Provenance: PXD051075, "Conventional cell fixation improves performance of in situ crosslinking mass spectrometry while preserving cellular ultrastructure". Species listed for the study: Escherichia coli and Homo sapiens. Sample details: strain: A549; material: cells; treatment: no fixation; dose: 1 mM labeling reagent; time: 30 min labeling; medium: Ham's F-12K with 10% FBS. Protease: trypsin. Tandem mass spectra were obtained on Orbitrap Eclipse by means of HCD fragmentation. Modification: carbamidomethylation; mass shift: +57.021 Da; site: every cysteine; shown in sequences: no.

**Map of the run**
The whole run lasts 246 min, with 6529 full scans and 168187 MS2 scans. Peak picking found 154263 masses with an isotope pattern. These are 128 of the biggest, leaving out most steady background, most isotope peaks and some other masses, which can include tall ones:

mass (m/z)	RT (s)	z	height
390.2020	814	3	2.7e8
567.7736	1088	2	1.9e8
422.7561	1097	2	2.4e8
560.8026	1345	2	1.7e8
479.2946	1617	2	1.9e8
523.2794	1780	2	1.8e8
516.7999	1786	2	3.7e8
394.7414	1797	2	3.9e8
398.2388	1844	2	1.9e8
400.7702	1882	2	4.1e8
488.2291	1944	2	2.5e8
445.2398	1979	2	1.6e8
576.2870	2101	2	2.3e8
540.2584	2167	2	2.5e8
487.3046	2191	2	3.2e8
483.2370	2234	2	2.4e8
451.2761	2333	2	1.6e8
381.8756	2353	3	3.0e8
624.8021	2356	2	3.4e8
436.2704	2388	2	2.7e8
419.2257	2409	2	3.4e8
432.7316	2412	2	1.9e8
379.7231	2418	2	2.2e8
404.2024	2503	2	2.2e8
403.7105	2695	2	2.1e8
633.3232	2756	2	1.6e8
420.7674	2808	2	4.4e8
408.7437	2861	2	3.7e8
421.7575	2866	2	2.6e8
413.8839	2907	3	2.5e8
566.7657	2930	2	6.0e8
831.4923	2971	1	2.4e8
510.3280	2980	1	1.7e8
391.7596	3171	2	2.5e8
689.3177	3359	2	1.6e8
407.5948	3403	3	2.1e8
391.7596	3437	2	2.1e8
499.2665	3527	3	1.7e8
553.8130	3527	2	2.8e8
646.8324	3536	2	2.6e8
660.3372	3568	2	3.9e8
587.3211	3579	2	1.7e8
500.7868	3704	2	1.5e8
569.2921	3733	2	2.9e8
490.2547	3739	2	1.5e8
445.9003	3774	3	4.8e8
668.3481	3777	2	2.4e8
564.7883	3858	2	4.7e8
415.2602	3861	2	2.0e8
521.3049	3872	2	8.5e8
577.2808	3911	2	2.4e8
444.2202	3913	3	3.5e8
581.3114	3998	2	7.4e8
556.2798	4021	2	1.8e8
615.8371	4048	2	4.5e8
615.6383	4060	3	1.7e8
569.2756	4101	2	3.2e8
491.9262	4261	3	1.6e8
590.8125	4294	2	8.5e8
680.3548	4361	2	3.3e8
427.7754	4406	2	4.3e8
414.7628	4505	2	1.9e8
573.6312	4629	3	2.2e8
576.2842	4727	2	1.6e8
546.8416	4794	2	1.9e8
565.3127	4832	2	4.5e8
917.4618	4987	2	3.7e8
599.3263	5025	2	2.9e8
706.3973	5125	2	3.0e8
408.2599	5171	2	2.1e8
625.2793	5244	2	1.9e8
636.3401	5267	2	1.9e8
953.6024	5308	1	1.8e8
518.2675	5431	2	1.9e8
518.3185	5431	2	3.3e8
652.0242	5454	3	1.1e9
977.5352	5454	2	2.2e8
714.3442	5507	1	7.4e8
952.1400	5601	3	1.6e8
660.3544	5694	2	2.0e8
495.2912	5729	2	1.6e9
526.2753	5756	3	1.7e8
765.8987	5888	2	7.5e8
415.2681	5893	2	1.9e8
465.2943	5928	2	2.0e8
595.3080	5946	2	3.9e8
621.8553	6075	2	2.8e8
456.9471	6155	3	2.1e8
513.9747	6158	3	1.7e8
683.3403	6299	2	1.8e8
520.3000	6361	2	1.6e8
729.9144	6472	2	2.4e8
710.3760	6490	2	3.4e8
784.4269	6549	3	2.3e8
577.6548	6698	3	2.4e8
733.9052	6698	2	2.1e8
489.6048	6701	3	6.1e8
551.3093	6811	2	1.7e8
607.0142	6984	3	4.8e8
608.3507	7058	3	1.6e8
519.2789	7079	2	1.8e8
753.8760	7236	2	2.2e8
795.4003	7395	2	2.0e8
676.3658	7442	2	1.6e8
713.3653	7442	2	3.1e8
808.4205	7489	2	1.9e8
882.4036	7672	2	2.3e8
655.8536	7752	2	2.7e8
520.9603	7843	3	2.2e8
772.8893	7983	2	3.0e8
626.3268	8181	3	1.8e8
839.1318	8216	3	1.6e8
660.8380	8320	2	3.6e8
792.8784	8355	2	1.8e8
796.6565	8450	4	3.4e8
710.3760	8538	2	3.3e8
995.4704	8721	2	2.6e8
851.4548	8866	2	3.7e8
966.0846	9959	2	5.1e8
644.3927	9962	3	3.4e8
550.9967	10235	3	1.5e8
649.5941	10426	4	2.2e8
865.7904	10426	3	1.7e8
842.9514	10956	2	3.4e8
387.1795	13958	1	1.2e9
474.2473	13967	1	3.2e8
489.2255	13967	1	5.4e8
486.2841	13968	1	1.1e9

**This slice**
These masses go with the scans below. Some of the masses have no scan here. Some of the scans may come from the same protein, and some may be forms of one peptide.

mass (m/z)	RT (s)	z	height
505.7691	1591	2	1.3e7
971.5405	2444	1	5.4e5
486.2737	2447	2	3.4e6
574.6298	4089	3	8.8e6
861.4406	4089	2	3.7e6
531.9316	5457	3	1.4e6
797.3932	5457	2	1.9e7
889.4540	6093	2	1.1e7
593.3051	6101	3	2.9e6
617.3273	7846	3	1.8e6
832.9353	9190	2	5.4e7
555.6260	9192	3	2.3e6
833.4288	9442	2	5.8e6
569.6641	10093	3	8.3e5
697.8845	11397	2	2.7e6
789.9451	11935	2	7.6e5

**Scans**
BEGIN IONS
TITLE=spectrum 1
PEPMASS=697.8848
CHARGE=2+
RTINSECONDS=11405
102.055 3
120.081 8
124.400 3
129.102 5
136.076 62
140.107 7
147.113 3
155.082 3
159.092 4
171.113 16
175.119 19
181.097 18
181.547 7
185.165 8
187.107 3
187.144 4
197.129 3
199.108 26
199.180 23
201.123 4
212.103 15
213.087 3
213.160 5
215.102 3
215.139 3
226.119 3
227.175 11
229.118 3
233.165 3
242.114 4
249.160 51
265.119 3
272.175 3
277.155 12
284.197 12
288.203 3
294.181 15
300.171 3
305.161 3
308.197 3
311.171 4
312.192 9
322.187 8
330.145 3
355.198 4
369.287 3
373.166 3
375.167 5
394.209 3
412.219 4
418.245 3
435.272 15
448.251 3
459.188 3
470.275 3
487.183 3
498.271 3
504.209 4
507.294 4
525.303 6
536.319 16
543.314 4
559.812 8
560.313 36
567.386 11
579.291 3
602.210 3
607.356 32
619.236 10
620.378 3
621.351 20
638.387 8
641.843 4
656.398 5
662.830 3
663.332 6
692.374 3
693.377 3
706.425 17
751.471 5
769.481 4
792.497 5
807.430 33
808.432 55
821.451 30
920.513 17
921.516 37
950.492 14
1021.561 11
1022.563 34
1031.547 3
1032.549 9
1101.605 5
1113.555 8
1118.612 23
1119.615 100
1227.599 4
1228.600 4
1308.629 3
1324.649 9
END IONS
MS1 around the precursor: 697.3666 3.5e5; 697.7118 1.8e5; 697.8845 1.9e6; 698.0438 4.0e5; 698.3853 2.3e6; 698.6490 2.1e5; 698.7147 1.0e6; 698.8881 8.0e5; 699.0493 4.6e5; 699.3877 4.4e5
Proposed peptide: IYPTIWWLFR
Est. probability: 99%
Interpreted peaks: imm F = 120.081; imm Y = 136.076; imm W = 159.092; y1 = 175.119; a2 = 249.160; b2 = 277.155; internal PTI-H2O = 294.181; y2-NH3 = 305.161; internal PTI = 312.192; y2 = 322.187; y3-NH3 = 418.245; y3 = 435.272; internal PTIW = 498.271; y8++ = 559.812; y4 = 621.351; y5 = 807.430; y6 = 920.513; y7 = 1021.561; y8 = 1118.612
Another precursor seems to contribute: LIGLSATLPNYEDVATFLR, 3+, precursor 698.38. Ions: b2 = 227.175; b3 = 284.197; y2 = 288.203; y4 = 536.319; y5 = 607.356; b7 = 656.398; y6 = 706.425; b8 = 769.481; y7 = 821.451; y8 = 950.492; y9 = 1113.555; y10 = 1227.599; y11 = 1324.649

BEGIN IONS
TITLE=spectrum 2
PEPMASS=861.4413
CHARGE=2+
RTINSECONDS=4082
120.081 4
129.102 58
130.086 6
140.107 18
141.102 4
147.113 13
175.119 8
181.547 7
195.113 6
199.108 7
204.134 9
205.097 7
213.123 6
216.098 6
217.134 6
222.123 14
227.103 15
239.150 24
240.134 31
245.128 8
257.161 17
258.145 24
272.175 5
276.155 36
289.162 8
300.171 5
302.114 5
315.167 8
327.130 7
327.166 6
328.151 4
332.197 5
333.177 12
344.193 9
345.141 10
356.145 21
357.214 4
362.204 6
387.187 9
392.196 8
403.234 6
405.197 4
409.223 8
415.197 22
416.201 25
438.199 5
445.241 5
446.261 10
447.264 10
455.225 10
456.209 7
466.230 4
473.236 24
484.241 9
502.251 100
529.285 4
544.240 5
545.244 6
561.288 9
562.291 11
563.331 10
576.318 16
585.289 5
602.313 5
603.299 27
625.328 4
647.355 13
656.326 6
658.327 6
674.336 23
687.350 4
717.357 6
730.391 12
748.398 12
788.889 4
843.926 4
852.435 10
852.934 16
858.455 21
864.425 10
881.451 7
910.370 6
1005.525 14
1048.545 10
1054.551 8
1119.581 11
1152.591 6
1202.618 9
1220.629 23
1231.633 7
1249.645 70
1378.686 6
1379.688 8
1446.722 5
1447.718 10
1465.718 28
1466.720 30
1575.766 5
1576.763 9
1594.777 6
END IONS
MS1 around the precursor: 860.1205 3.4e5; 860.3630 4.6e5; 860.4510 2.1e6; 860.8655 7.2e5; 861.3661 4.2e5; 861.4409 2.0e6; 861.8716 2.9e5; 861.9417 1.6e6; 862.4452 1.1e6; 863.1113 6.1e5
Proposed peptide: KQSEPFFK[+56.0262]ATPEEK
Est. probability: 90%
Interpreted peaks: imm F = 120.081; y1-H2O = 129.102; y1-NH3 = 130.086; y1 = 147.113; internal TP = 199.108; internal QS = 216.098; internal PF-CO = 217.134; internal EP = 227.103; b2-H2O = 239.150; b2-NH3 = 240.134; internal PF = 245.128; b2 = 257.161; y2-H2O = 258.145; y2 = 276.155; internal QSE-H2O = 327.130; b3-NH3 = 327.166; internal TPE = 328.151; internal FK[+56.0262] = 332.197; b3 = 344.193; internal QSE = 345.141; internal PEE = 356.145; internal K[+56.0262]AT = 357.214; y3-H2O = 387.187; internal PFF = 392.196; internal FK[+56.0262]A = 403.234; y3 = 405.197; a4 = 445.241; b4-H2O = 455.225; b4-NH3 = 456.209; b4 = 473.236; y4-H2O = 484.241; y4 = 502.251; internal PFFK[+56.0262] = 576.318; y5-H2O = 585.289; y5 = 603.299; y10++ = 625.328; internal PFFK[+56.0262]A = 647.355; y6-H2O = 656.326; y6 = 674.336; b6 = 717.357; internal PFFK[+56.0262]AT = 748.398; p-H2O++ = 852.435; p-NH3++ = 852.934; y7 = 858.455; b7 = 864.425; y8 = 1005.525; b8 = 1048.545; b9 = 1119.581; y9 = 1152.591; b10-H2O = 1202.618; b10 = 1220.629; y10-H2O = 1231.633; y10 = 1249.645; y11 = 1378.686; y11 M+1 = 1379.688; b12 = 1446.722; y12-H2O = 1447.718; y12 = 1465.718; y12 M+1 = 1466.720; b13 = 1575.766; y13-NH3 = 1576.763

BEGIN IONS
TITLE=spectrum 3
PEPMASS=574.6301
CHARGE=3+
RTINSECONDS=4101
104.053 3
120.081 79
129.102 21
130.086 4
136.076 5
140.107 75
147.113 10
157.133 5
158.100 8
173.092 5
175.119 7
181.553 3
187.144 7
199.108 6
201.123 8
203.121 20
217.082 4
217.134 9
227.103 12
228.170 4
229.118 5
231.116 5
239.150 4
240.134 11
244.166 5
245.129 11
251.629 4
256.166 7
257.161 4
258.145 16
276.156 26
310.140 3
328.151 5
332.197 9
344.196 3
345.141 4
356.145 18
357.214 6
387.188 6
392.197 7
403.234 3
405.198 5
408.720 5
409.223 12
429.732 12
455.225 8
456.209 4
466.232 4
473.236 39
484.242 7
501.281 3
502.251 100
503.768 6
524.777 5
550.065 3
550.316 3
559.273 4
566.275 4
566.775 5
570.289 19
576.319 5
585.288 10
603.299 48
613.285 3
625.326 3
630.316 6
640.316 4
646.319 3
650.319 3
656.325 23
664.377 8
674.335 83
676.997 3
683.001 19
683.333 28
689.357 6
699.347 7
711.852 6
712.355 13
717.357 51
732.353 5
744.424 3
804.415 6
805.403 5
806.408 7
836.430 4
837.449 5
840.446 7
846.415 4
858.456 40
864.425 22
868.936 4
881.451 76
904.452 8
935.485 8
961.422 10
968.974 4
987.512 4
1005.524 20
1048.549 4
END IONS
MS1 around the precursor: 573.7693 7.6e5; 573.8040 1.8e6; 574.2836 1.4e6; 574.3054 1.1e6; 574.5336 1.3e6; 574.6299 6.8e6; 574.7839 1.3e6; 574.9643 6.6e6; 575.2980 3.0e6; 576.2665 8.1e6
The same neutral mass as scan 2, in a different charge state and at about the same time. The peaks in common include that scan's y2, y3, y4, y5, y6, y7, y8 and y10++.
Proposed peptide: KQSEPFFK[+56.0262]ATPEEK
Est. probability: 90%
Interpreted peaks: b2-H2O++ = 120.081; y1-H2O = 129.102; y1-NH3 = 130.086; y1 = 147.113; internal AT = 173.092; internal TP = 199.108; internal SE = 217.082; internal PF-CO = 217.134; internal EP = 227.103; internal K[+56.0262]A-CO = 228.170; b2-H2O = 239.150; b2-NH3 = 240.134; internal PF = 245.129; y4++ = 251.629; internal K[+56.0262]A = 256.166; b2 = 257.161; y2-H2O = 258.145; y2 = 276.156; internal TPE-H2O = 310.140; internal TPE = 328.151; internal FK[+56.0262] = 332.197; b3 = 344.196; internal QSE = 345.141; internal PEE = 356.145; internal K[+56.0262]AT = 357.214; y3-H2O = 387.188; internal PFF = 392.197; internal FK[+56.0262]A = 403.234; y3 = 405.198; y7++ = 429.732; b4-H2O = 455.225; b4-NH3 = 456.209; b4 = 473.236; y4-H2O = 484.242; y4 = 502.251; b8++ = 524.777; b5 = 570.289; internal PFFK[+56.0262] = 576.319; y5-H2O = 585.288; y5 = 603.299; y10++ = 625.326; y6-H2O = 656.325; y6 = 674.335; b6-H2O = 699.347; b6 = 717.357; a7 = 836.430; y7-H2O = 840.446; b7-H2O = 846.415; y7 = 858.456; b7 = 864.425; y8-H2O = 987.512; y8 = 1005.524; b8 = 1048.549

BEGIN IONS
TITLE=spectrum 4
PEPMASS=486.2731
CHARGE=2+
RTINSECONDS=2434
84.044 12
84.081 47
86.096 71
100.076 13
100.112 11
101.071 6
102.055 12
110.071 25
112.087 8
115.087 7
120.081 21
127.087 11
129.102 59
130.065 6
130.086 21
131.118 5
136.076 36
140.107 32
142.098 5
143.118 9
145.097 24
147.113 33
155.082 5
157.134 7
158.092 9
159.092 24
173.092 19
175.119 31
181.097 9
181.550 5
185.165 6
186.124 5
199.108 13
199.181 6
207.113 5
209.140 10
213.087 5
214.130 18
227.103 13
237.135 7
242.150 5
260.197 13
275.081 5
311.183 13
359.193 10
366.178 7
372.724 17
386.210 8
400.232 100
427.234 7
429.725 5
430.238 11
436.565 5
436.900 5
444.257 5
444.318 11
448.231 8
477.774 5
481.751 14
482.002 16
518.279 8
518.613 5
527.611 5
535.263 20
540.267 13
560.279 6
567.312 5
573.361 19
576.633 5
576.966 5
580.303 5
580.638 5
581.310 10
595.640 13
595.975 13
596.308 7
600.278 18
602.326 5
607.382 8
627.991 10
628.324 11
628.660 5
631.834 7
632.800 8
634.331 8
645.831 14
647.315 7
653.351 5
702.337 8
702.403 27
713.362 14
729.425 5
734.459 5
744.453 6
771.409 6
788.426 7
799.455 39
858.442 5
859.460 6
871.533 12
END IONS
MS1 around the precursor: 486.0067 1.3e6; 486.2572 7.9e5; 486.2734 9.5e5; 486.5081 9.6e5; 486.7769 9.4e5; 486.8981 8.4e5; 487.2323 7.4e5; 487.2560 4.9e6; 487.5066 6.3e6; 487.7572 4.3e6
Proposed peptide: ATPEEK[+56.0262]LK
Est. probability: 90%
Interpreted peaks: imm E-H2O = 84.044; imm K-NH3 = 84.081; imm L/I = 86.096; imm E = 102.055; y1-H2O = 129.102; y1-NH3 = 130.086; a2 = 145.097; y1 = 147.113; b2-H2O = 155.082; b2 = 173.092; a3 = 242.150; y2 = 260.197; y6++ = 400.232; y3 = 444.318; internal PEEK[+56.0262] = 540.267; y4 = 573.361; internal PEEK[+56.0262]L = 653.351; y5 = 702.403; y6 = 799.455

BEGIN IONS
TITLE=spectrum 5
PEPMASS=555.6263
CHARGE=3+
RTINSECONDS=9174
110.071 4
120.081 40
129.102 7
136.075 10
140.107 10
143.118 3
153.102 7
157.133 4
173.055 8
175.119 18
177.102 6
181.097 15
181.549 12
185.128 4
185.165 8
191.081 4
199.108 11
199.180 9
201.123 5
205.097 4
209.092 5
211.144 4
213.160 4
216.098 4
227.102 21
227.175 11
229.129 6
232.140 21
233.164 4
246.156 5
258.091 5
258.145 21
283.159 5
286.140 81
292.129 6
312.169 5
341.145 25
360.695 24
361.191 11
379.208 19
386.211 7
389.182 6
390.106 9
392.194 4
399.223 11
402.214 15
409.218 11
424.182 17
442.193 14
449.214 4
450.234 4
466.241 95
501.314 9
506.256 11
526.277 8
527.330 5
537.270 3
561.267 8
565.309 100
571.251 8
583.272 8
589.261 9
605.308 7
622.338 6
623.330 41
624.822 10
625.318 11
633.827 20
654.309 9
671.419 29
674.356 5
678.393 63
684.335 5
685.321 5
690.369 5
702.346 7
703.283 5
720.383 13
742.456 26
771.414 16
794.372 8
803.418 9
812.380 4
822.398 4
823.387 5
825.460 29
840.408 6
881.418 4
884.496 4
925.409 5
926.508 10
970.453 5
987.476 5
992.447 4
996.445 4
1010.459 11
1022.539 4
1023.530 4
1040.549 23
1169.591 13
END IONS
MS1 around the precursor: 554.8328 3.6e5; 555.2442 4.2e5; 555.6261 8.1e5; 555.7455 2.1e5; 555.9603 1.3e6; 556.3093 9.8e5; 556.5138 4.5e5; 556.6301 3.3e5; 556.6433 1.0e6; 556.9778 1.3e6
Proposed peptide: DGLLPENTFIVGYAR
Est. probability: 99%
Interpreted peaks: imm F = 120.081; imm Y = 136.075; b2 = 173.055; y1 = 175.119; internal IV-CO = 185.165; internal PE-CO = 199.108; internal LL-CO = 199.180; internal PE-H2O = 209.092; internal LP = 211.144; internal IV = 213.160; internal NT = 216.098; internal PE = 227.102; internal LL = 227.175; y2-NH3 = 229.129; y2 = 246.156; a3 = 258.145; y5++ = 283.159; b3 = 286.140; internal GYA = 292.129; internal PEN = 341.145; y3-NH3 = 392.194; b4 = 399.223; y3 = 409.218; internal PENT = 442.193; y4-NH3 = 449.214; y4 = 466.241; y5 = 565.309; internal PENTF = 589.261; y11-H2O++ = 624.822; b6 = 625.318; y11++ = 633.827; y6 = 678.393; y12++ = 690.369; internal PENTFI = 702.346; b8-H2O = 822.398; b8-NH3 = 823.387; y7 = 825.460; b8 = 840.408; y8 = 926.508; b9-NH3 = 970.453; b9 = 987.476; y9-H2O = 1022.539; y9-NH3 = 1023.530; y9 = 1040.549; y10 = 1169.591

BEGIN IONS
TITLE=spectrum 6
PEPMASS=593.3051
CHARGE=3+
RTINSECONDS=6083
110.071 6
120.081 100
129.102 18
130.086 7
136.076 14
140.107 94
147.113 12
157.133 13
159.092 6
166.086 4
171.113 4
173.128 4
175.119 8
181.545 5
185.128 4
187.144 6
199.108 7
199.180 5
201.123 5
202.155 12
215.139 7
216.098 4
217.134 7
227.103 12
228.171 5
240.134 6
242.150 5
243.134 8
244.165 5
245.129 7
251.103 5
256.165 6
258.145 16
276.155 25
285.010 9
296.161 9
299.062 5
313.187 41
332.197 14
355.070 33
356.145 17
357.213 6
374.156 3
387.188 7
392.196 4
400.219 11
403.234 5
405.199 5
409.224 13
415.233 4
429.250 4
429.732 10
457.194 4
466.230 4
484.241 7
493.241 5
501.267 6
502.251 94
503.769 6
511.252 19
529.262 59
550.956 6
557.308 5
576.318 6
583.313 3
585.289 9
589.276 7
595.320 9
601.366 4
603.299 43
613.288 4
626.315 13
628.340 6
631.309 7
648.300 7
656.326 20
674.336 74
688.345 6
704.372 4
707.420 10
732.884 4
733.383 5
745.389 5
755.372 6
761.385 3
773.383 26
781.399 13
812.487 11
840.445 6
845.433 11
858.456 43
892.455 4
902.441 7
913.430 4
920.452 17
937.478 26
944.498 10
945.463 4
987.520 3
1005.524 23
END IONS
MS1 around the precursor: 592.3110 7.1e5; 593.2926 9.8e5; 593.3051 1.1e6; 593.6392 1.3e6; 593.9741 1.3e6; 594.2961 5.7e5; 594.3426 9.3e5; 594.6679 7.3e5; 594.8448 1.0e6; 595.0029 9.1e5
Proposed peptide: [+56.0262]-KQSEPFFK[+56.0262]ATPEEK
Est. probability: 45%
Runners-up: K[+56.0262]QSEPFFK[+56.0262]ATPEEK (confidence 40%)
Same sequence; the site is what is uncertain.
Interpreted peaks, assuming the first: imm F = 120.081; y1-H2O = 129.102; y1-NH3 = 130.086; y1 = 147.113; a1 = 157.133; internal TP-CO = 171.113; b1 = 185.128; internal TP = 199.108; internal QS = 216.098; internal PF-CO = 217.134; internal EP = 227.103; internal K[+56.0262]A-CO = 228.171; internal PF = 245.129; internal K[+56.0262]A = 256.165; y2-H2O = 258.145; y2 = 276.155; b2-NH3 = 296.161; b2 = 313.187; internal FK[+56.0262] = 332.197; internal PEE = 356.145; internal K[+56.0262]AT = 357.213; y3-H2O = 387.188; internal PFF = 392.196; b3 = 400.219; internal FK[+56.0262]A = 403.234; y3 = 405.199; y7++ = 429.732; internal TPEE = 457.194; y4-H2O = 484.241; a4 = 501.267; y4 = 502.251; b4-H2O = 511.252; b4 = 529.262; internal PFFK[+56.0262] = 576.318; y5-H2O = 585.289; y5 = 603.299; b5 = 626.315; y6-H2O = 656.326; y6 = 674.336; a6 = 745.389; b6-H2O = 755.372; b6 = 773.383; y7-H2O = 840.445; y7 = 858.456; a7 = 892.455; b7-H2O = 902.441; b7 = 920.452; y8-H2O = 987.520; y8 = 1005.524

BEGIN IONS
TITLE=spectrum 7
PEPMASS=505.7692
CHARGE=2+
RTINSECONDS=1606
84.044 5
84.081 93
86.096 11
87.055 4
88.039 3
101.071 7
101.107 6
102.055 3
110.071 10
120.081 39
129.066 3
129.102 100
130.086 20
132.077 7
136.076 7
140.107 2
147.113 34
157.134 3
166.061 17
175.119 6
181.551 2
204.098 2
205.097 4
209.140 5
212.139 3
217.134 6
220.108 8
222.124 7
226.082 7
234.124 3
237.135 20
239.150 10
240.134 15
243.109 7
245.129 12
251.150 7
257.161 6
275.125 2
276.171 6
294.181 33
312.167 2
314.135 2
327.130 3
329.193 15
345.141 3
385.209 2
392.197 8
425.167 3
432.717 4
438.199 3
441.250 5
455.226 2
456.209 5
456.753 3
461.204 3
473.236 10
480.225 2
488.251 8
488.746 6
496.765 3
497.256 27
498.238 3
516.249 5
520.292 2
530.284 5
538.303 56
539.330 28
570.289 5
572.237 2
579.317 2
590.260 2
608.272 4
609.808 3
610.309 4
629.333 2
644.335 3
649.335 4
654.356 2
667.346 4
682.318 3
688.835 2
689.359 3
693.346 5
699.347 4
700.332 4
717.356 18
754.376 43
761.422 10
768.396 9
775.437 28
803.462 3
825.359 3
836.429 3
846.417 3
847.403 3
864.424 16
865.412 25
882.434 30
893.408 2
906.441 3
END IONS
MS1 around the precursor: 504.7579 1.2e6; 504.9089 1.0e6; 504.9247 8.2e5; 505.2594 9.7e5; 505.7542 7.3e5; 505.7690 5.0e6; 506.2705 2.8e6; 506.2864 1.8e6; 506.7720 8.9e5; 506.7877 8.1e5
Against scan 2, this peptide measures about 711.34 Da lighter. Recurring here: scan 2's b2, b4, b6, b7 and y1. Shifted by that mass: scan 2's y8 to 294.181 (y2 here), y9 to 441.250 (y3 here), y10 to 538.303 (y4 here), y11 to 667.346 (y5 here), y12 to 754.376 (y6 here).
Proposed peptide: KQSEPFFK
Est. probability: 99%
Interpreted peaks: imm E-H2O = 84.044; imm K-NH3 = 84.081; imm Q = 101.071; a1 = 101.107; imm E = 102.055; imm F = 120.081; y1-H2O = 129.102; y1-NH3 = 130.086; y1 = 147.113; internal PF-CO = 217.134; b2-H2O = 239.150; b2-NH3 = 240.134; internal PF = 245.129; b2 = 257.161; y2-H2O = 276.171; y2 = 294.181; internal SEP = 314.135; internal QSE-H2O = 327.130; internal QSE = 345.141; internal PFF = 392.197; b7++ = 432.717; y3 = 441.250; b4-H2O = 455.226; b4-NH3 = 456.209; internal SEPF = 461.204; b4 = 473.236; p-H2O++ = 496.765; p-NH3++ = 497.256; y4-H2O = 520.292; y4 = 538.303; b5 = 570.289; y5-H2O = 649.335; y5 = 667.346; a6 = 689.359; b6-H2O = 699.347; b6-NH3 = 700.332; b6 = 717.356; y6 = 754.376; a7 = 836.429; b7-H2O = 846.417; b7-NH3 = 847.403; b7 = 864.424; y7-NH3 = 865.412; y7 = 882.434

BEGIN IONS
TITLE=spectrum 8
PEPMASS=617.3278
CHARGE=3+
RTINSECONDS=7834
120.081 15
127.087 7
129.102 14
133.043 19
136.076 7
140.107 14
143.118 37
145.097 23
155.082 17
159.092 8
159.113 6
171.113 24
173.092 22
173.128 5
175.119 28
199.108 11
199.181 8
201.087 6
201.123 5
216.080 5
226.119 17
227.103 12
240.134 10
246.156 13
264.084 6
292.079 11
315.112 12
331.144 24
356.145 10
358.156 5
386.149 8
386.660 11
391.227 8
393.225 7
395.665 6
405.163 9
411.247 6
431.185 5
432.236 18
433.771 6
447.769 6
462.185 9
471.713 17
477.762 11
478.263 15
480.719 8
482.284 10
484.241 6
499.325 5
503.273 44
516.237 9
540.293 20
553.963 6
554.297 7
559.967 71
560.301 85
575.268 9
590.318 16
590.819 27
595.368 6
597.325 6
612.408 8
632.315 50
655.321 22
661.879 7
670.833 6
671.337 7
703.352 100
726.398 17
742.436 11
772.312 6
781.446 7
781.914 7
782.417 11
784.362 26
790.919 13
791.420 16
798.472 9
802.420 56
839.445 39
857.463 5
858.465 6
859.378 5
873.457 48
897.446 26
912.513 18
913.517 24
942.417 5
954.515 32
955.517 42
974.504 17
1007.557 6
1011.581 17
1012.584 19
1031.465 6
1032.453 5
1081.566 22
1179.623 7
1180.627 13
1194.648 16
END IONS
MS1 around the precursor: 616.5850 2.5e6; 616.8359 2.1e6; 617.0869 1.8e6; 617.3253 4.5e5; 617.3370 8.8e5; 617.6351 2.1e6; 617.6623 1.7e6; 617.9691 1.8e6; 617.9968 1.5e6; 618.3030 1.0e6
Proposed peptide: ATPEEKLK[+56.0262]LEDFFAR
Est. probability: 90%
Interpreted peaks: imm F = 120.081; a2 = 145.097; b2-H2O = 155.082; b2 = 173.092; y1 = 175.119; y2 = 246.156; internal PEE = 356.145; y3 = 393.225; internal PEEK = 484.241; y4 = 540.293; y13+++ = 559.967; y13+++ M+1 = 560.301; internal PEEKL = 597.325; y5 = 655.321; y10++ = 661.879; y11++ = 726.398; internal PEEKLK[+56.0262] = 781.446; y12-H2O++ = 781.914; y12-H2O++ M+1 = 782.417; y6 = 784.362; y12++ = 790.919; y12++ M+1 = 791.420; y13++ = 839.445; y7 = 897.446; y8 = 1081.566; y9 = 1194.648

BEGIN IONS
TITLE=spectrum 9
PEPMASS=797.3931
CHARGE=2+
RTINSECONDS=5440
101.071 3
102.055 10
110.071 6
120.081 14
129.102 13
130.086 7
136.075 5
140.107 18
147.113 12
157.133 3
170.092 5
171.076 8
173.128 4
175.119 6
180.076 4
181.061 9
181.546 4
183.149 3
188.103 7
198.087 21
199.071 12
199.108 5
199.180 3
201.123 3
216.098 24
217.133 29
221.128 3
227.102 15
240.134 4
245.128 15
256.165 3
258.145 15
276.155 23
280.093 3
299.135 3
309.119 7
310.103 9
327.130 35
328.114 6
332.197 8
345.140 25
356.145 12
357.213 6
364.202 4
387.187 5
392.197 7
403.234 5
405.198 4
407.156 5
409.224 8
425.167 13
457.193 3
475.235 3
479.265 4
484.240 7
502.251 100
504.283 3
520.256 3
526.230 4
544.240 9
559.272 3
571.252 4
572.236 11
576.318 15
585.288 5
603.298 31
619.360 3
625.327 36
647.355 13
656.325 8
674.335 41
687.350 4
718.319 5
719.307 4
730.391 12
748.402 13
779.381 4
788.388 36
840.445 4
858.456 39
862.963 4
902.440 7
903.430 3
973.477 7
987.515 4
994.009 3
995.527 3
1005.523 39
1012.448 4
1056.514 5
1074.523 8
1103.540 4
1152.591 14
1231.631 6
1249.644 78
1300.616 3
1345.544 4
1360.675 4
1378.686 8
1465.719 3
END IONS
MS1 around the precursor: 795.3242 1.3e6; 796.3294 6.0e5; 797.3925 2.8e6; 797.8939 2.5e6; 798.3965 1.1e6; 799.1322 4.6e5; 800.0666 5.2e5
Relative to scan 2, the neutral mass is about 128.10 Da lighter. Recurring here: that scan's y6, y7, y8, y9, y10, y10++, y11 and y12. Shifted by that mass: that scan's b3 to 216.098 (b2 here), b4 to 345.140 (b3 here).
Proposed peptide: QSEPFFK[+56.0262]ATPEEK
Est. probability: 90%
Interpreted peaks: a1 = 101.071; imm E = 102.055; imm F = 120.081; y1-H2O = 129.102; y1-NH3 = 130.086; y1 = 147.113; a2 = 188.103; b2-H2O = 198.087; b2-NH3 = 199.071; internal TP = 199.108; b2 = 216.098; internal PF-CO = 217.133; internal EP = 227.102; internal PF = 245.128; internal K[+56.0262]A = 256.165; y2-H2O = 258.145; y2 = 276.155; b3-H2O = 327.130; b3-NH3 = 328.114; internal FK[+56.0262] = 332.197; b3 = 345.140; internal PEE = 356.145; internal K[+56.0262]AT = 357.213; y3-H2O = 387.187; internal PFF = 392.197; internal FK[+56.0262]A = 403.234; y3 = 405.198; b4-NH3 = 425.167; internal TPEE = 457.193; internal FFK[+56.0262] = 479.265; y4-H2O = 484.240; y4 = 502.251; internal FK[+56.0262]AT = 504.283; b5-H2O = 571.252; b5-NH3 = 572.236; internal PFFK[+56.0262] = 576.318; y5-H2O = 585.288; y5 = 603.298; y10++ = 625.327; internal PFFK[+56.0262]A = 647.355; y6-H2O = 656.325; y6 = 674.335; b6-H2O = 718.319; b6-NH3 = 719.307; internal PFFK[+56.0262]AT = 748.402; p-H2O++ = 788.388; y7-H2O = 840.445; y7 = 858.456; b7-H2O = 902.440; b7-NH3 = 903.430; b8-H2O = 973.477; y8-H2O = 987.515; y8 = 1005.523; b9-H2O = 1074.523; y9 = 1152.591; y10-H2O = 1231.631; y10 = 1249.644; b11-H2O = 1300.616; y11-H2O = 1360.675; y11 = 1378.686; y12 = 1465.719

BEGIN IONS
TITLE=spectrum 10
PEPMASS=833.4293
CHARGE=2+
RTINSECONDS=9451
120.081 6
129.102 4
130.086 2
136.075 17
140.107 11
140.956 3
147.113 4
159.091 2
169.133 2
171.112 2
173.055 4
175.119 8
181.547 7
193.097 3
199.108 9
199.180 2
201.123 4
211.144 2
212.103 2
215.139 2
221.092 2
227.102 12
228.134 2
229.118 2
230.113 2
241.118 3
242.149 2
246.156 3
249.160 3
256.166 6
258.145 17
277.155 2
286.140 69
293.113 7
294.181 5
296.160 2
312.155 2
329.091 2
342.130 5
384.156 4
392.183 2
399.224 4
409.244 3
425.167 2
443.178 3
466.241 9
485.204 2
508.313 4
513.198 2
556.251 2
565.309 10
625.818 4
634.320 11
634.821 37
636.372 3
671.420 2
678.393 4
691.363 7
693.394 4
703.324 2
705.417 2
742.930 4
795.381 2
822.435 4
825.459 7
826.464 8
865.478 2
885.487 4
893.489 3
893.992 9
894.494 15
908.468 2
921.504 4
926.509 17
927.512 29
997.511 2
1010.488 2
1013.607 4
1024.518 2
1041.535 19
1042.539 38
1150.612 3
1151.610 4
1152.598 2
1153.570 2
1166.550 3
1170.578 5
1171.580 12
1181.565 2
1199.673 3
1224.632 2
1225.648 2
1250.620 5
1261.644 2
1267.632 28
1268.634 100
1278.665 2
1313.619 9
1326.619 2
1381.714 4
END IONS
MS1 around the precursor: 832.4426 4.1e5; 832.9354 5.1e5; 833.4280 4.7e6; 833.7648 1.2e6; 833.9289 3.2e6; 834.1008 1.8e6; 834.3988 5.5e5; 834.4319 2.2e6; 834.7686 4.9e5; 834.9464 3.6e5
Relative to scan 5, this peptide measures about 0.99 Da heavier. The peaks in common include that scan's b4, y1, y2, y4, y5, y6, y7 and y8. Moved by the same mass, divided by the ion's charge: that scan's y9 to 1041.535, y10 to 1170.578, y11++ to 634.320.
Proposed peptide: DGLLPEN[+0.9840]TFIVGYAR
Est. probability: 99%
Interpreted peaks: imm F = 120.081; imm Y = 136.075; b2 = 173.055; y1 = 175.119; y2 = 246.156; a3 = 258.145; b3 = 286.140; internal PEN[+0.9840] = 342.130; b4 = 399.224; internal PEN[+0.9840]T = 443.178; y4 = 466.241; y5 = 565.309; y11++ = 634.320; y6 = 678.393; internal PEN[+0.9840]TFI = 703.324; y7 = 825.459; y8 = 926.509; y9-NH3 = 1024.518; y9 = 1041.535; y10 = 1170.578; y11 = 1267.632

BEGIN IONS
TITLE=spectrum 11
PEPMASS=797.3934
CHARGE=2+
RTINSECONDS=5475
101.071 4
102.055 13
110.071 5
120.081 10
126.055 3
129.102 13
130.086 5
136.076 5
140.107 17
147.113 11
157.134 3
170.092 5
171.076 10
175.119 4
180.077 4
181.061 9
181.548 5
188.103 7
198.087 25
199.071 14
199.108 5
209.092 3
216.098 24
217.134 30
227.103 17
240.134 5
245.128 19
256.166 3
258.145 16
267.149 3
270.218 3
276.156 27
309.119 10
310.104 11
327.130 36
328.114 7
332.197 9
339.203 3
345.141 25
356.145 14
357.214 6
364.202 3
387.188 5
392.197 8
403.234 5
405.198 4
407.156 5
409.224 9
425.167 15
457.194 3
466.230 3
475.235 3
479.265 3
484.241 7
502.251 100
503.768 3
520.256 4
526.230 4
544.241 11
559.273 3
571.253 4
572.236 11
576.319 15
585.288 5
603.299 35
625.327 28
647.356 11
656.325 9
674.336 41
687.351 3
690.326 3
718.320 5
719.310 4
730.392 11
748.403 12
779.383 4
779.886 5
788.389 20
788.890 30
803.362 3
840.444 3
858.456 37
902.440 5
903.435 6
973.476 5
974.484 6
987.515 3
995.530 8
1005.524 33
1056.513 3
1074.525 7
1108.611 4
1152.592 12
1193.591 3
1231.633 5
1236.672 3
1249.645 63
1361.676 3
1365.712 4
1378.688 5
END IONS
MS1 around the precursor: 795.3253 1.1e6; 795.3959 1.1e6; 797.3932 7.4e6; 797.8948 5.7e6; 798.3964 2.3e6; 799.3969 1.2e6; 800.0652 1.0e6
Same precursor as scan 9. The peaks in common include that scan's y5, y6, y7, y8, y9, y10, y10++ and y11.
Proposed peptide: QSEPFFK[+56.0262]ATPEEK
Est. probability: 90%
Interpreted peaks: a1 = 101.071; imm E = 102.055; imm F = 120.081; y1-H2O = 129.102; y1-NH3 = 130.086; y1 = 147.113; a2 = 188.103; b2-H2O = 198.087; b2-NH3 = 199.071; internal TP = 199.108; internal EP-H2O = 209.092; b2 = 216.098; internal PF-CO = 217.134; internal EP = 227.103; internal PF = 245.128; internal K[+56.0262]A = 256.166; y2-H2O = 258.145; y2 = 276.156; b3-H2O = 327.130; b3-NH3 = 328.114; internal FK[+56.0262] = 332.197; internal K[+56.0262]AT-H2O = 339.203; b3 = 345.141; internal PEE = 356.145; internal K[+56.0262]AT = 357.214; y3-H2O = 387.188; internal PFF = 392.197; internal FK[+56.0262]A = 403.234; y3 = 405.198; b4-NH3 = 425.167; internal TPEE = 457.194; internal FFK[+56.0262] = 479.265; y4-H2O = 484.241; y4 = 502.251; b5-H2O = 571.253; b5-NH3 = 572.236; internal PFFK[+56.0262] = 576.319; y5-H2O = 585.288; y5 = 603.299; y10++ = 625.327; internal PFFK[+56.0262]A = 647.356; y6-H2O = 656.325; y6 = 674.336; b6-H2O = 718.320; b6-NH3 = 719.310; internal PFFK[+56.0262]AT = 748.403; p-H2O++ = 788.389; p-H2O++ M+1 = 788.890; y7-H2O = 840.444; y7 = 858.456; b7-H2O = 902.440; b8-H2O = 973.476; b8-H2O M+1 = 974.484; y8-H2O = 987.515; y8 = 1005.524; b9-H2O = 1074.525; y9 = 1152.592; y10-H2O = 1231.633; y10 = 1249.645; y11 = 1378.688

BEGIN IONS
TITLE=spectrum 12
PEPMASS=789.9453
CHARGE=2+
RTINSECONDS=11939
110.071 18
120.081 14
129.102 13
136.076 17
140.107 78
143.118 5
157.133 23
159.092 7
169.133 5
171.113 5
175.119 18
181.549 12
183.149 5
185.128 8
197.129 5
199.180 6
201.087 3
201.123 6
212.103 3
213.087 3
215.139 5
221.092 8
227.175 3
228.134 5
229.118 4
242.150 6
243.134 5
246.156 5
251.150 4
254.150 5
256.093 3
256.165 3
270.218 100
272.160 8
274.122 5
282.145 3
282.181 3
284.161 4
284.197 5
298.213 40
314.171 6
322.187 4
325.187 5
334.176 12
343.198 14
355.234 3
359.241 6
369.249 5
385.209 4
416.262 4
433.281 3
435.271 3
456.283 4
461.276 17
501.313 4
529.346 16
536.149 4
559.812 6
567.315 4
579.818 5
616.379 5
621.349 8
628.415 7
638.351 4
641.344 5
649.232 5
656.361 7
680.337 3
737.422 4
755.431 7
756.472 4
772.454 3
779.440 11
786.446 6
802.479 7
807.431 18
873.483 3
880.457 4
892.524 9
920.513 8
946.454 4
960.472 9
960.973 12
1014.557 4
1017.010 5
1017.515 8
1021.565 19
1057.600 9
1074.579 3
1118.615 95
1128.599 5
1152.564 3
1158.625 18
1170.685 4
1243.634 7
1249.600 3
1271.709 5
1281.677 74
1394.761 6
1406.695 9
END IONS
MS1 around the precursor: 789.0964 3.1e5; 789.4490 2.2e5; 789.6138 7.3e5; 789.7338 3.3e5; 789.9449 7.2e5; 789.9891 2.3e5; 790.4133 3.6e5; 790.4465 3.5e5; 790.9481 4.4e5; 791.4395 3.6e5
Relative to scan 1, the neutral mass is about 184.12 Da heavier. The peaks in common include scan 1's y2, y3, y4, y5, y6, y7, y8 and y8++. Moved by the same mass: that scan's b2 to 461.276 (b3 here).
Proposed peptide: K[+56.0262]IYPTIWWLFR
Est. probability: 90%
Interpreted peaks: imm F = 120.081; imm Y = 136.076; a1 = 157.133; imm W = 159.092; y1 = 175.119; internal TI-H2O = 197.129; internal TI = 215.139; a2 = 270.218; b2 = 298.213; y2 = 322.187; a3 = 433.281; y3 = 435.271; b3 = 461.276; y8++ = 559.812; y4 = 621.349; y9++ = 641.344; b6-NH3 = 755.431; b6 = 772.454; y5 = 807.431; y6 = 920.513; y7 = 1021.565; y8 = 1118.615; y9 = 1281.677; y10 = 1394.761

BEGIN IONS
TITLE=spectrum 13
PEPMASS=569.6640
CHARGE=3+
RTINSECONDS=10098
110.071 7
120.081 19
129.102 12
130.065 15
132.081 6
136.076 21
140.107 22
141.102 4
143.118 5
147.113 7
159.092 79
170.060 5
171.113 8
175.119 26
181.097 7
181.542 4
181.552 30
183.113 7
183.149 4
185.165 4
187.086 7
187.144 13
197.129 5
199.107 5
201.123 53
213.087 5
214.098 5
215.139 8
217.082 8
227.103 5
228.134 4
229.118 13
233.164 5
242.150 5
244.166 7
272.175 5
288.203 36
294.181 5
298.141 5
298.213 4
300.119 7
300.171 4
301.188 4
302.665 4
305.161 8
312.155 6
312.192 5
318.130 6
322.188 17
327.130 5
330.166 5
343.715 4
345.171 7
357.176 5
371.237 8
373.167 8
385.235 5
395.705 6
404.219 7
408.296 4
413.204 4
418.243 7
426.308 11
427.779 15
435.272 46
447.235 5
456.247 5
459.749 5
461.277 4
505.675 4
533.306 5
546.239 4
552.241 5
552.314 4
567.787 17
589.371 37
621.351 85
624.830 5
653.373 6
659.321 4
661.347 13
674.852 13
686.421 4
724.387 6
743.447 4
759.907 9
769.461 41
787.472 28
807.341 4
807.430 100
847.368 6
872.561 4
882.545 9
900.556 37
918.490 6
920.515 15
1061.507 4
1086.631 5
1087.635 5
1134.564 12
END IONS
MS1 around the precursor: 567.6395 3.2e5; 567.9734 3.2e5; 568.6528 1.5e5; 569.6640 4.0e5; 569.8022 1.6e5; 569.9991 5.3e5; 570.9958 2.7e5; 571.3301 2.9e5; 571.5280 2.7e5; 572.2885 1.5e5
Relative to scan 12, this peptide measures about 128.09 Da heavier. Recurring here: scan 12's y1, y2, y3, y4, y5 and y6. Moved by the same mass: that scan's b2 to 426.308 (b3 here), b3 to 589.371 (b4 here), b6 to 900.556 (b7 here).
Proposed peptide: KK[+56.0262]IYPTIWWLFR
Est. probability: 70%
Runners-up: K[+56.0262]KIYPTIWWLFR (confidence 20%)
Same sequence; the site is what is uncertain.
Interpreted peaks, assuming the first: imm F = 120.081; imm Y = 136.076; imm W = 159.092; internal PT-CO = 171.113; y1 = 175.119; internal PT-H2O = 181.097; internal TI-CO = 187.144; internal TI-H2O = 197.129; internal PT = 199.107; internal TI = 215.139; internal IW-CO = 272.175; internal PTI-H2O = 294.181; internal K[+56.0262]I = 298.213; internal IW = 300.171; y4-NH3++ = 302.665; y2-NH3 = 305.161; internal PTI = 312.192; y2 = 322.188; b5++ = 343.715; internal WW-CO = 345.171; internal WW = 373.167; b6-H2O++ = 385.235; y5-NH3++ = 395.705; y5++ = 404.219; b3-H2O = 408.296; y3-NH3 = 418.243; b3 = 426.308; y3 = 435.272; internal K[+56.0262]IY = 461.277; b4 = 589.371; y4 = 621.351; b5 = 686.421; b6-H2O = 769.461; b6 = 787.472; y5 = 807.430; a7 = 872.561; b7-H2O = 882.545; b7 = 900.556; y6 = 920.515; b8 = 1086.631; b8 M+1 = 1087.635

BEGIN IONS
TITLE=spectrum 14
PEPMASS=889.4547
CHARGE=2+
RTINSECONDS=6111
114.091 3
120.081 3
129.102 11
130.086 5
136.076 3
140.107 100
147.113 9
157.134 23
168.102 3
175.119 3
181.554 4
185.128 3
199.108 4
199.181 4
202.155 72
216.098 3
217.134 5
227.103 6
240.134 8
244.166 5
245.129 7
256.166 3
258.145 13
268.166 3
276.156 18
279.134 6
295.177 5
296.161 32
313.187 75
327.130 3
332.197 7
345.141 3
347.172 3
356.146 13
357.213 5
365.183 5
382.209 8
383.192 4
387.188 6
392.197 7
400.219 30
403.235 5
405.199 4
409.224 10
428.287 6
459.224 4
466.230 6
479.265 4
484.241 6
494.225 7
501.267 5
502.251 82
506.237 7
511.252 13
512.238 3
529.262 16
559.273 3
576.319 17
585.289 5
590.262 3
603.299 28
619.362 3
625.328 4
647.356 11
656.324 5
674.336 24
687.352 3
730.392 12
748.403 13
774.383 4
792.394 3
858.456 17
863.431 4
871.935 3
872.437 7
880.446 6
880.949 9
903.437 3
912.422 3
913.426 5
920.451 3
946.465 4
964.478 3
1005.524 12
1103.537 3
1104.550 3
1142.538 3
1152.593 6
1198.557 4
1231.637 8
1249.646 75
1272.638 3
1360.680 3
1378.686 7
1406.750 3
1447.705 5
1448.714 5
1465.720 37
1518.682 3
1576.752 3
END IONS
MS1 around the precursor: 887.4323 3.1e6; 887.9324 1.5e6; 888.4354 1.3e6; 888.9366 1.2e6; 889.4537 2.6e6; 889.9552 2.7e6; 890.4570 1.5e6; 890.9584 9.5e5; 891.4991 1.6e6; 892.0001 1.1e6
Against scan 3, the neutral mass is about 56.03 Da heavier. The peaks in common include scan 3's y2, y3, y4, y5, y6, y7, y8 and y10++. Shifted by that mass: that scan's b2 to 313.187, b3 to 400.219, b4 to 529.262, b7 to 920.451.
Proposed peptide: K[+56.0262]QSEPFFK[+56.0262]ATPEEK
Est. probability: 90%
Interpreted peaks: imm F = 120.081; y1-H2O = 129.102; y1-NH3 = 130.086; y1 = 147.113; a1 = 157.134; internal TP = 199.108; internal QS = 216.098; internal PF-CO = 217.134; internal EP = 227.103; internal PF = 245.129; internal K[+56.0262]A = 256.166; y2-H2O = 258.145; y2 = 276.156; b2-H2O = 295.177; b2-NH3 = 296.161; b2 = 313.187; internal QSE-H2O = 327.130; internal FK[+56.0262] = 332.197; internal QSE = 345.141; internal PEE = 356.146; internal K[+56.0262]AT = 357.213; b3-H2O = 382.209; b3-NH3 = 383.192; y3-H2O = 387.188; internal PFF = 392.197; b3 = 400.219; internal FK[+56.0262]A = 403.235; y3 = 405.199; internal FFK[+56.0262] = 479.265; y4-H2O = 484.241; a4 = 501.267; y4 = 502.251; b4-H2O = 511.252; b4-NH3 = 512.238; b4 = 529.262; internal PFFK[+56.0262] = 576.319; y5-H2O = 585.289; y5 = 603.299; y10++ = 625.328; internal PFFK[+56.0262]A = 647.356; y6-H2O = 656.324; y6 = 674.336; internal PFFK[+56.0262]AT = 748.403; y7 = 858.456; p-H2O++ = 880.446; p-NH3++ = 880.949; b7 = 920.451; y8 = 1005.524; y9 = 1152.593; y10-H2O = 1231.637; y10 = 1249.646; y11-H2O = 1360.680; y11 = 1378.686; y12-H2O = 1447.705; y12-H2O M+1 = 1448.714; y12 = 1465.720; y13-NH3 = 1576.752

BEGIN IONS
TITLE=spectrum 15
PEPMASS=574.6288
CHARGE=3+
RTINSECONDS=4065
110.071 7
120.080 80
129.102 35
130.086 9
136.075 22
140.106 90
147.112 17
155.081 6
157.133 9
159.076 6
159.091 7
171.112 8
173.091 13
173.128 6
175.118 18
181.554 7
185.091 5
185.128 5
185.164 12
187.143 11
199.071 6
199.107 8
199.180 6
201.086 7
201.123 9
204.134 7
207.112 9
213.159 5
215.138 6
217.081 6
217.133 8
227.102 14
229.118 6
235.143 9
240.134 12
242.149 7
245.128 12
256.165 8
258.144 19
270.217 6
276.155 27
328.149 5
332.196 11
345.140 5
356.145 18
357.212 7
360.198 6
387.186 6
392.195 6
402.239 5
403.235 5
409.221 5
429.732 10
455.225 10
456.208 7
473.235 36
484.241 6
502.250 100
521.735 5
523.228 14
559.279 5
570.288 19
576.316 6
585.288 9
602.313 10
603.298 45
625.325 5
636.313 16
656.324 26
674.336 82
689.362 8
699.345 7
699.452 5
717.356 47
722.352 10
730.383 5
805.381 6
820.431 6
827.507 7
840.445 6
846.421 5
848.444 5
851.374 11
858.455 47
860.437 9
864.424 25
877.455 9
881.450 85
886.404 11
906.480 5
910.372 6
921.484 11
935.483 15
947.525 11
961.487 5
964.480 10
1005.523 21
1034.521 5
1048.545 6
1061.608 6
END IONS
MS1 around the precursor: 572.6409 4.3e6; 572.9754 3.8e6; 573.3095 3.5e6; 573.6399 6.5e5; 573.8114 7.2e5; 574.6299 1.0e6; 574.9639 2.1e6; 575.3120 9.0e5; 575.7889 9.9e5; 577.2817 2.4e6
The same neutral mass as scan 2, at another charge and at about the same time. The peaks in common include that scan's y1, y2, y4, y5, y6, y7, y8 and y10++.
Proposed peptide: KQSEPFFK[+56.0262]ATPEEK
Est. probability: 90%
Interpreted peaks: b2-H2O++ = 120.080; y1-H2O = 129.102; y1-NH3 = 130.086; y1 = 147.112; internal AT-H2O = 155.081; internal TP-CO = 171.112; internal AT = 173.091; internal SE-H2O = 199.071; internal TP = 199.107; internal SE = 217.081; internal PF-CO = 217.133; internal EP = 227.102; b2-NH3 = 240.134; internal PF = 245.128; internal K[+56.0262]A = 256.165; y2-H2O = 258.144; y2 = 276.155; internal TPE = 328.149; internal FK[+56.0262] = 332.196; internal QSE = 345.140; internal PEE = 356.145; internal K[+56.0262]AT = 357.212; y3-H2O = 387.186; internal PFF = 392.195; internal FK[+56.0262]A = 403.235; y7++ = 429.732; b4-H2O = 455.225; b4-NH3 = 456.208; b4 = 473.235; y4-H2O = 484.241; y4 = 502.250; b5 = 570.288; internal PFFK[+56.0262] = 576.316; y5-H2O = 585.288; y5 = 603.298; y10++ = 625.325; y6-H2O = 656.324; y6 = 674.336; a6 = 689.362; b6-H2O = 699.345; b6 = 717.356; y7-H2O = 840.445; b7-H2O = 846.421; y7 = 858.455; b7 = 864.424; y8 = 1005.523; b8 = 1048.545

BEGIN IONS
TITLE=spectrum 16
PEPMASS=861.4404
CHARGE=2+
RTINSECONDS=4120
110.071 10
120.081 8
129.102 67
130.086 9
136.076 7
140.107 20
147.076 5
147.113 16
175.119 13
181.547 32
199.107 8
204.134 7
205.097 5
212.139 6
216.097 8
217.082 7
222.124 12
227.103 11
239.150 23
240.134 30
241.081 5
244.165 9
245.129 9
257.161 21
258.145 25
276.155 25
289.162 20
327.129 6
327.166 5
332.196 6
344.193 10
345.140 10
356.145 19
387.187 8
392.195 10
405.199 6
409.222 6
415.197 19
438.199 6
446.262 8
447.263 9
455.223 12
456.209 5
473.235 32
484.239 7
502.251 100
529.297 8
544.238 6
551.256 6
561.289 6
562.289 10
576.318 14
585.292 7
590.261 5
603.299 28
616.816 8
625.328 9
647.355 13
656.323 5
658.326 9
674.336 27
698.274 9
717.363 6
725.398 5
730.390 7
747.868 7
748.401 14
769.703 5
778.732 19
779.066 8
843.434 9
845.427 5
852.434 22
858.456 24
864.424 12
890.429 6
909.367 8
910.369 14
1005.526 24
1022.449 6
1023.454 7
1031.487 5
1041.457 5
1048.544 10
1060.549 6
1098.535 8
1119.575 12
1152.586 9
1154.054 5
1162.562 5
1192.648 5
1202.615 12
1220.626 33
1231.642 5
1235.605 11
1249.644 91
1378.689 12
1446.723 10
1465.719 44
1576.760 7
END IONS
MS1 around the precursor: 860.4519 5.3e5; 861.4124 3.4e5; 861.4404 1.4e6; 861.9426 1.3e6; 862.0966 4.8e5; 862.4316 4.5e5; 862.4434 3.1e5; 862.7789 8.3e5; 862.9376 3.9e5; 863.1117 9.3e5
The same neutral mass as scan 15, at another charge. The peaks in common include scan 15's y1, y2, y4, y5, y6, y7, y8 and y10++.
Proposed peptide: KQSEPFFK[+56.0262]ATPEEK
Est. probability: 90%
Interpreted peaks: imm F = 120.081; y1-H2O = 129.102; y1-NH3 = 130.086; y1 = 147.113; internal TP = 199.107; internal QS = 216.097; internal SE = 217.082; internal EP = 227.103; b2-H2O = 239.150; b2-NH3 = 240.134; internal PF = 245.129; b2 = 257.161; y2-H2O = 258.145; y2 = 276.155; internal QSE-H2O = 327.129; b3-NH3 = 327.166; internal FK[+56.0262] = 332.196; b3 = 344.193; internal QSE = 345.140; internal PEE = 356.145; y3-H2O = 387.187; internal PFF = 392.195; y3 = 405.199; b4-H2O = 455.223; b4-NH3 = 456.209; b4 = 473.235; y4-H2O = 484.239; y4 = 502.251; internal PFFK[+56.0262] = 576.318; y5-H2O = 585.292; y5 = 603.299; y10-NH3++ = 616.816; y10++ = 625.328; internal PFFK[+56.0262]A = 647.355; y6-H2O = 656.323; y6 = 674.336; b6 = 717.363; internal PFFK[+56.0262]AT = 748.401; p-H2O++ = 852.434; y7 = 858.456; b7 = 864.424; y8 = 1005.526; b8 = 1048.544; b9 = 1119.575; y9 = 1152.586; b10-H2O = 1202.615; b10 = 1220.626; y10-H2O = 1231.642; y10 = 1249.644; y11 = 1378.689; b12 = 1446.723; y12 = 1465.719; y13-NH3 = 1576.760

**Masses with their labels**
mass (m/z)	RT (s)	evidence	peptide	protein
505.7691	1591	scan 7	KQSEPFFK	G6PD
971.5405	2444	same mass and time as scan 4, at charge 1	ATPEEK[+56.0262]LK	G6PD
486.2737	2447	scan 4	ATPEEK[+56.0262]LK	G6PD
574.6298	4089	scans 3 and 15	KQSEPFFK[+56.0262]ATPEEK	G6PD
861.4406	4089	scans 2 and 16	KQSEPFFK[+56.0262]ATPEEK	G6PD
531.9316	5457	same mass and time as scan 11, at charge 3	QSEPFFK[+56.0262]ATPEEK	G6PD
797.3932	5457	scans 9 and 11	QSEPFFK[+56.0262]ATPEEK	G6PD
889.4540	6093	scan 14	K[+56.0262]QSEPFFK[+56.0262]ATPEEK	G6PD
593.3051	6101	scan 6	[+56.0262]-KQSEPFFK[+56.0262]ATPEEK (site uncertain)	G6PD
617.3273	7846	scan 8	ATPEEKLK[+56.0262]LEDFFAR	G6PD
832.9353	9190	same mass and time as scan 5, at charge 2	DGLLPENTFIVGYAR	G6PD
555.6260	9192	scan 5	DGLLPENTFIVGYAR	G6PD
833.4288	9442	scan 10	DGLLPEN[+0.9840]TFIVGYAR	G6PD
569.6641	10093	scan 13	KK[+56.0262]IYPTIWWLFR (site uncertain)	G6PD
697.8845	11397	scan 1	IYPTIWWLFR	G6PD
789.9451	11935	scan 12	K[+56.0262]IYPTIWWLFR	G6PD

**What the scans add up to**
- Scans 1, 2, 3, 4, 5, 6, 7, 8, 9, 10, 11, 12, 13, 14, 15 and 16: 9 peptides of Glucose-6-phosphate 1-dehydrogenase (G6PD, P11413). These scans cover residues 46-72 and 82-104 of its 515 residues.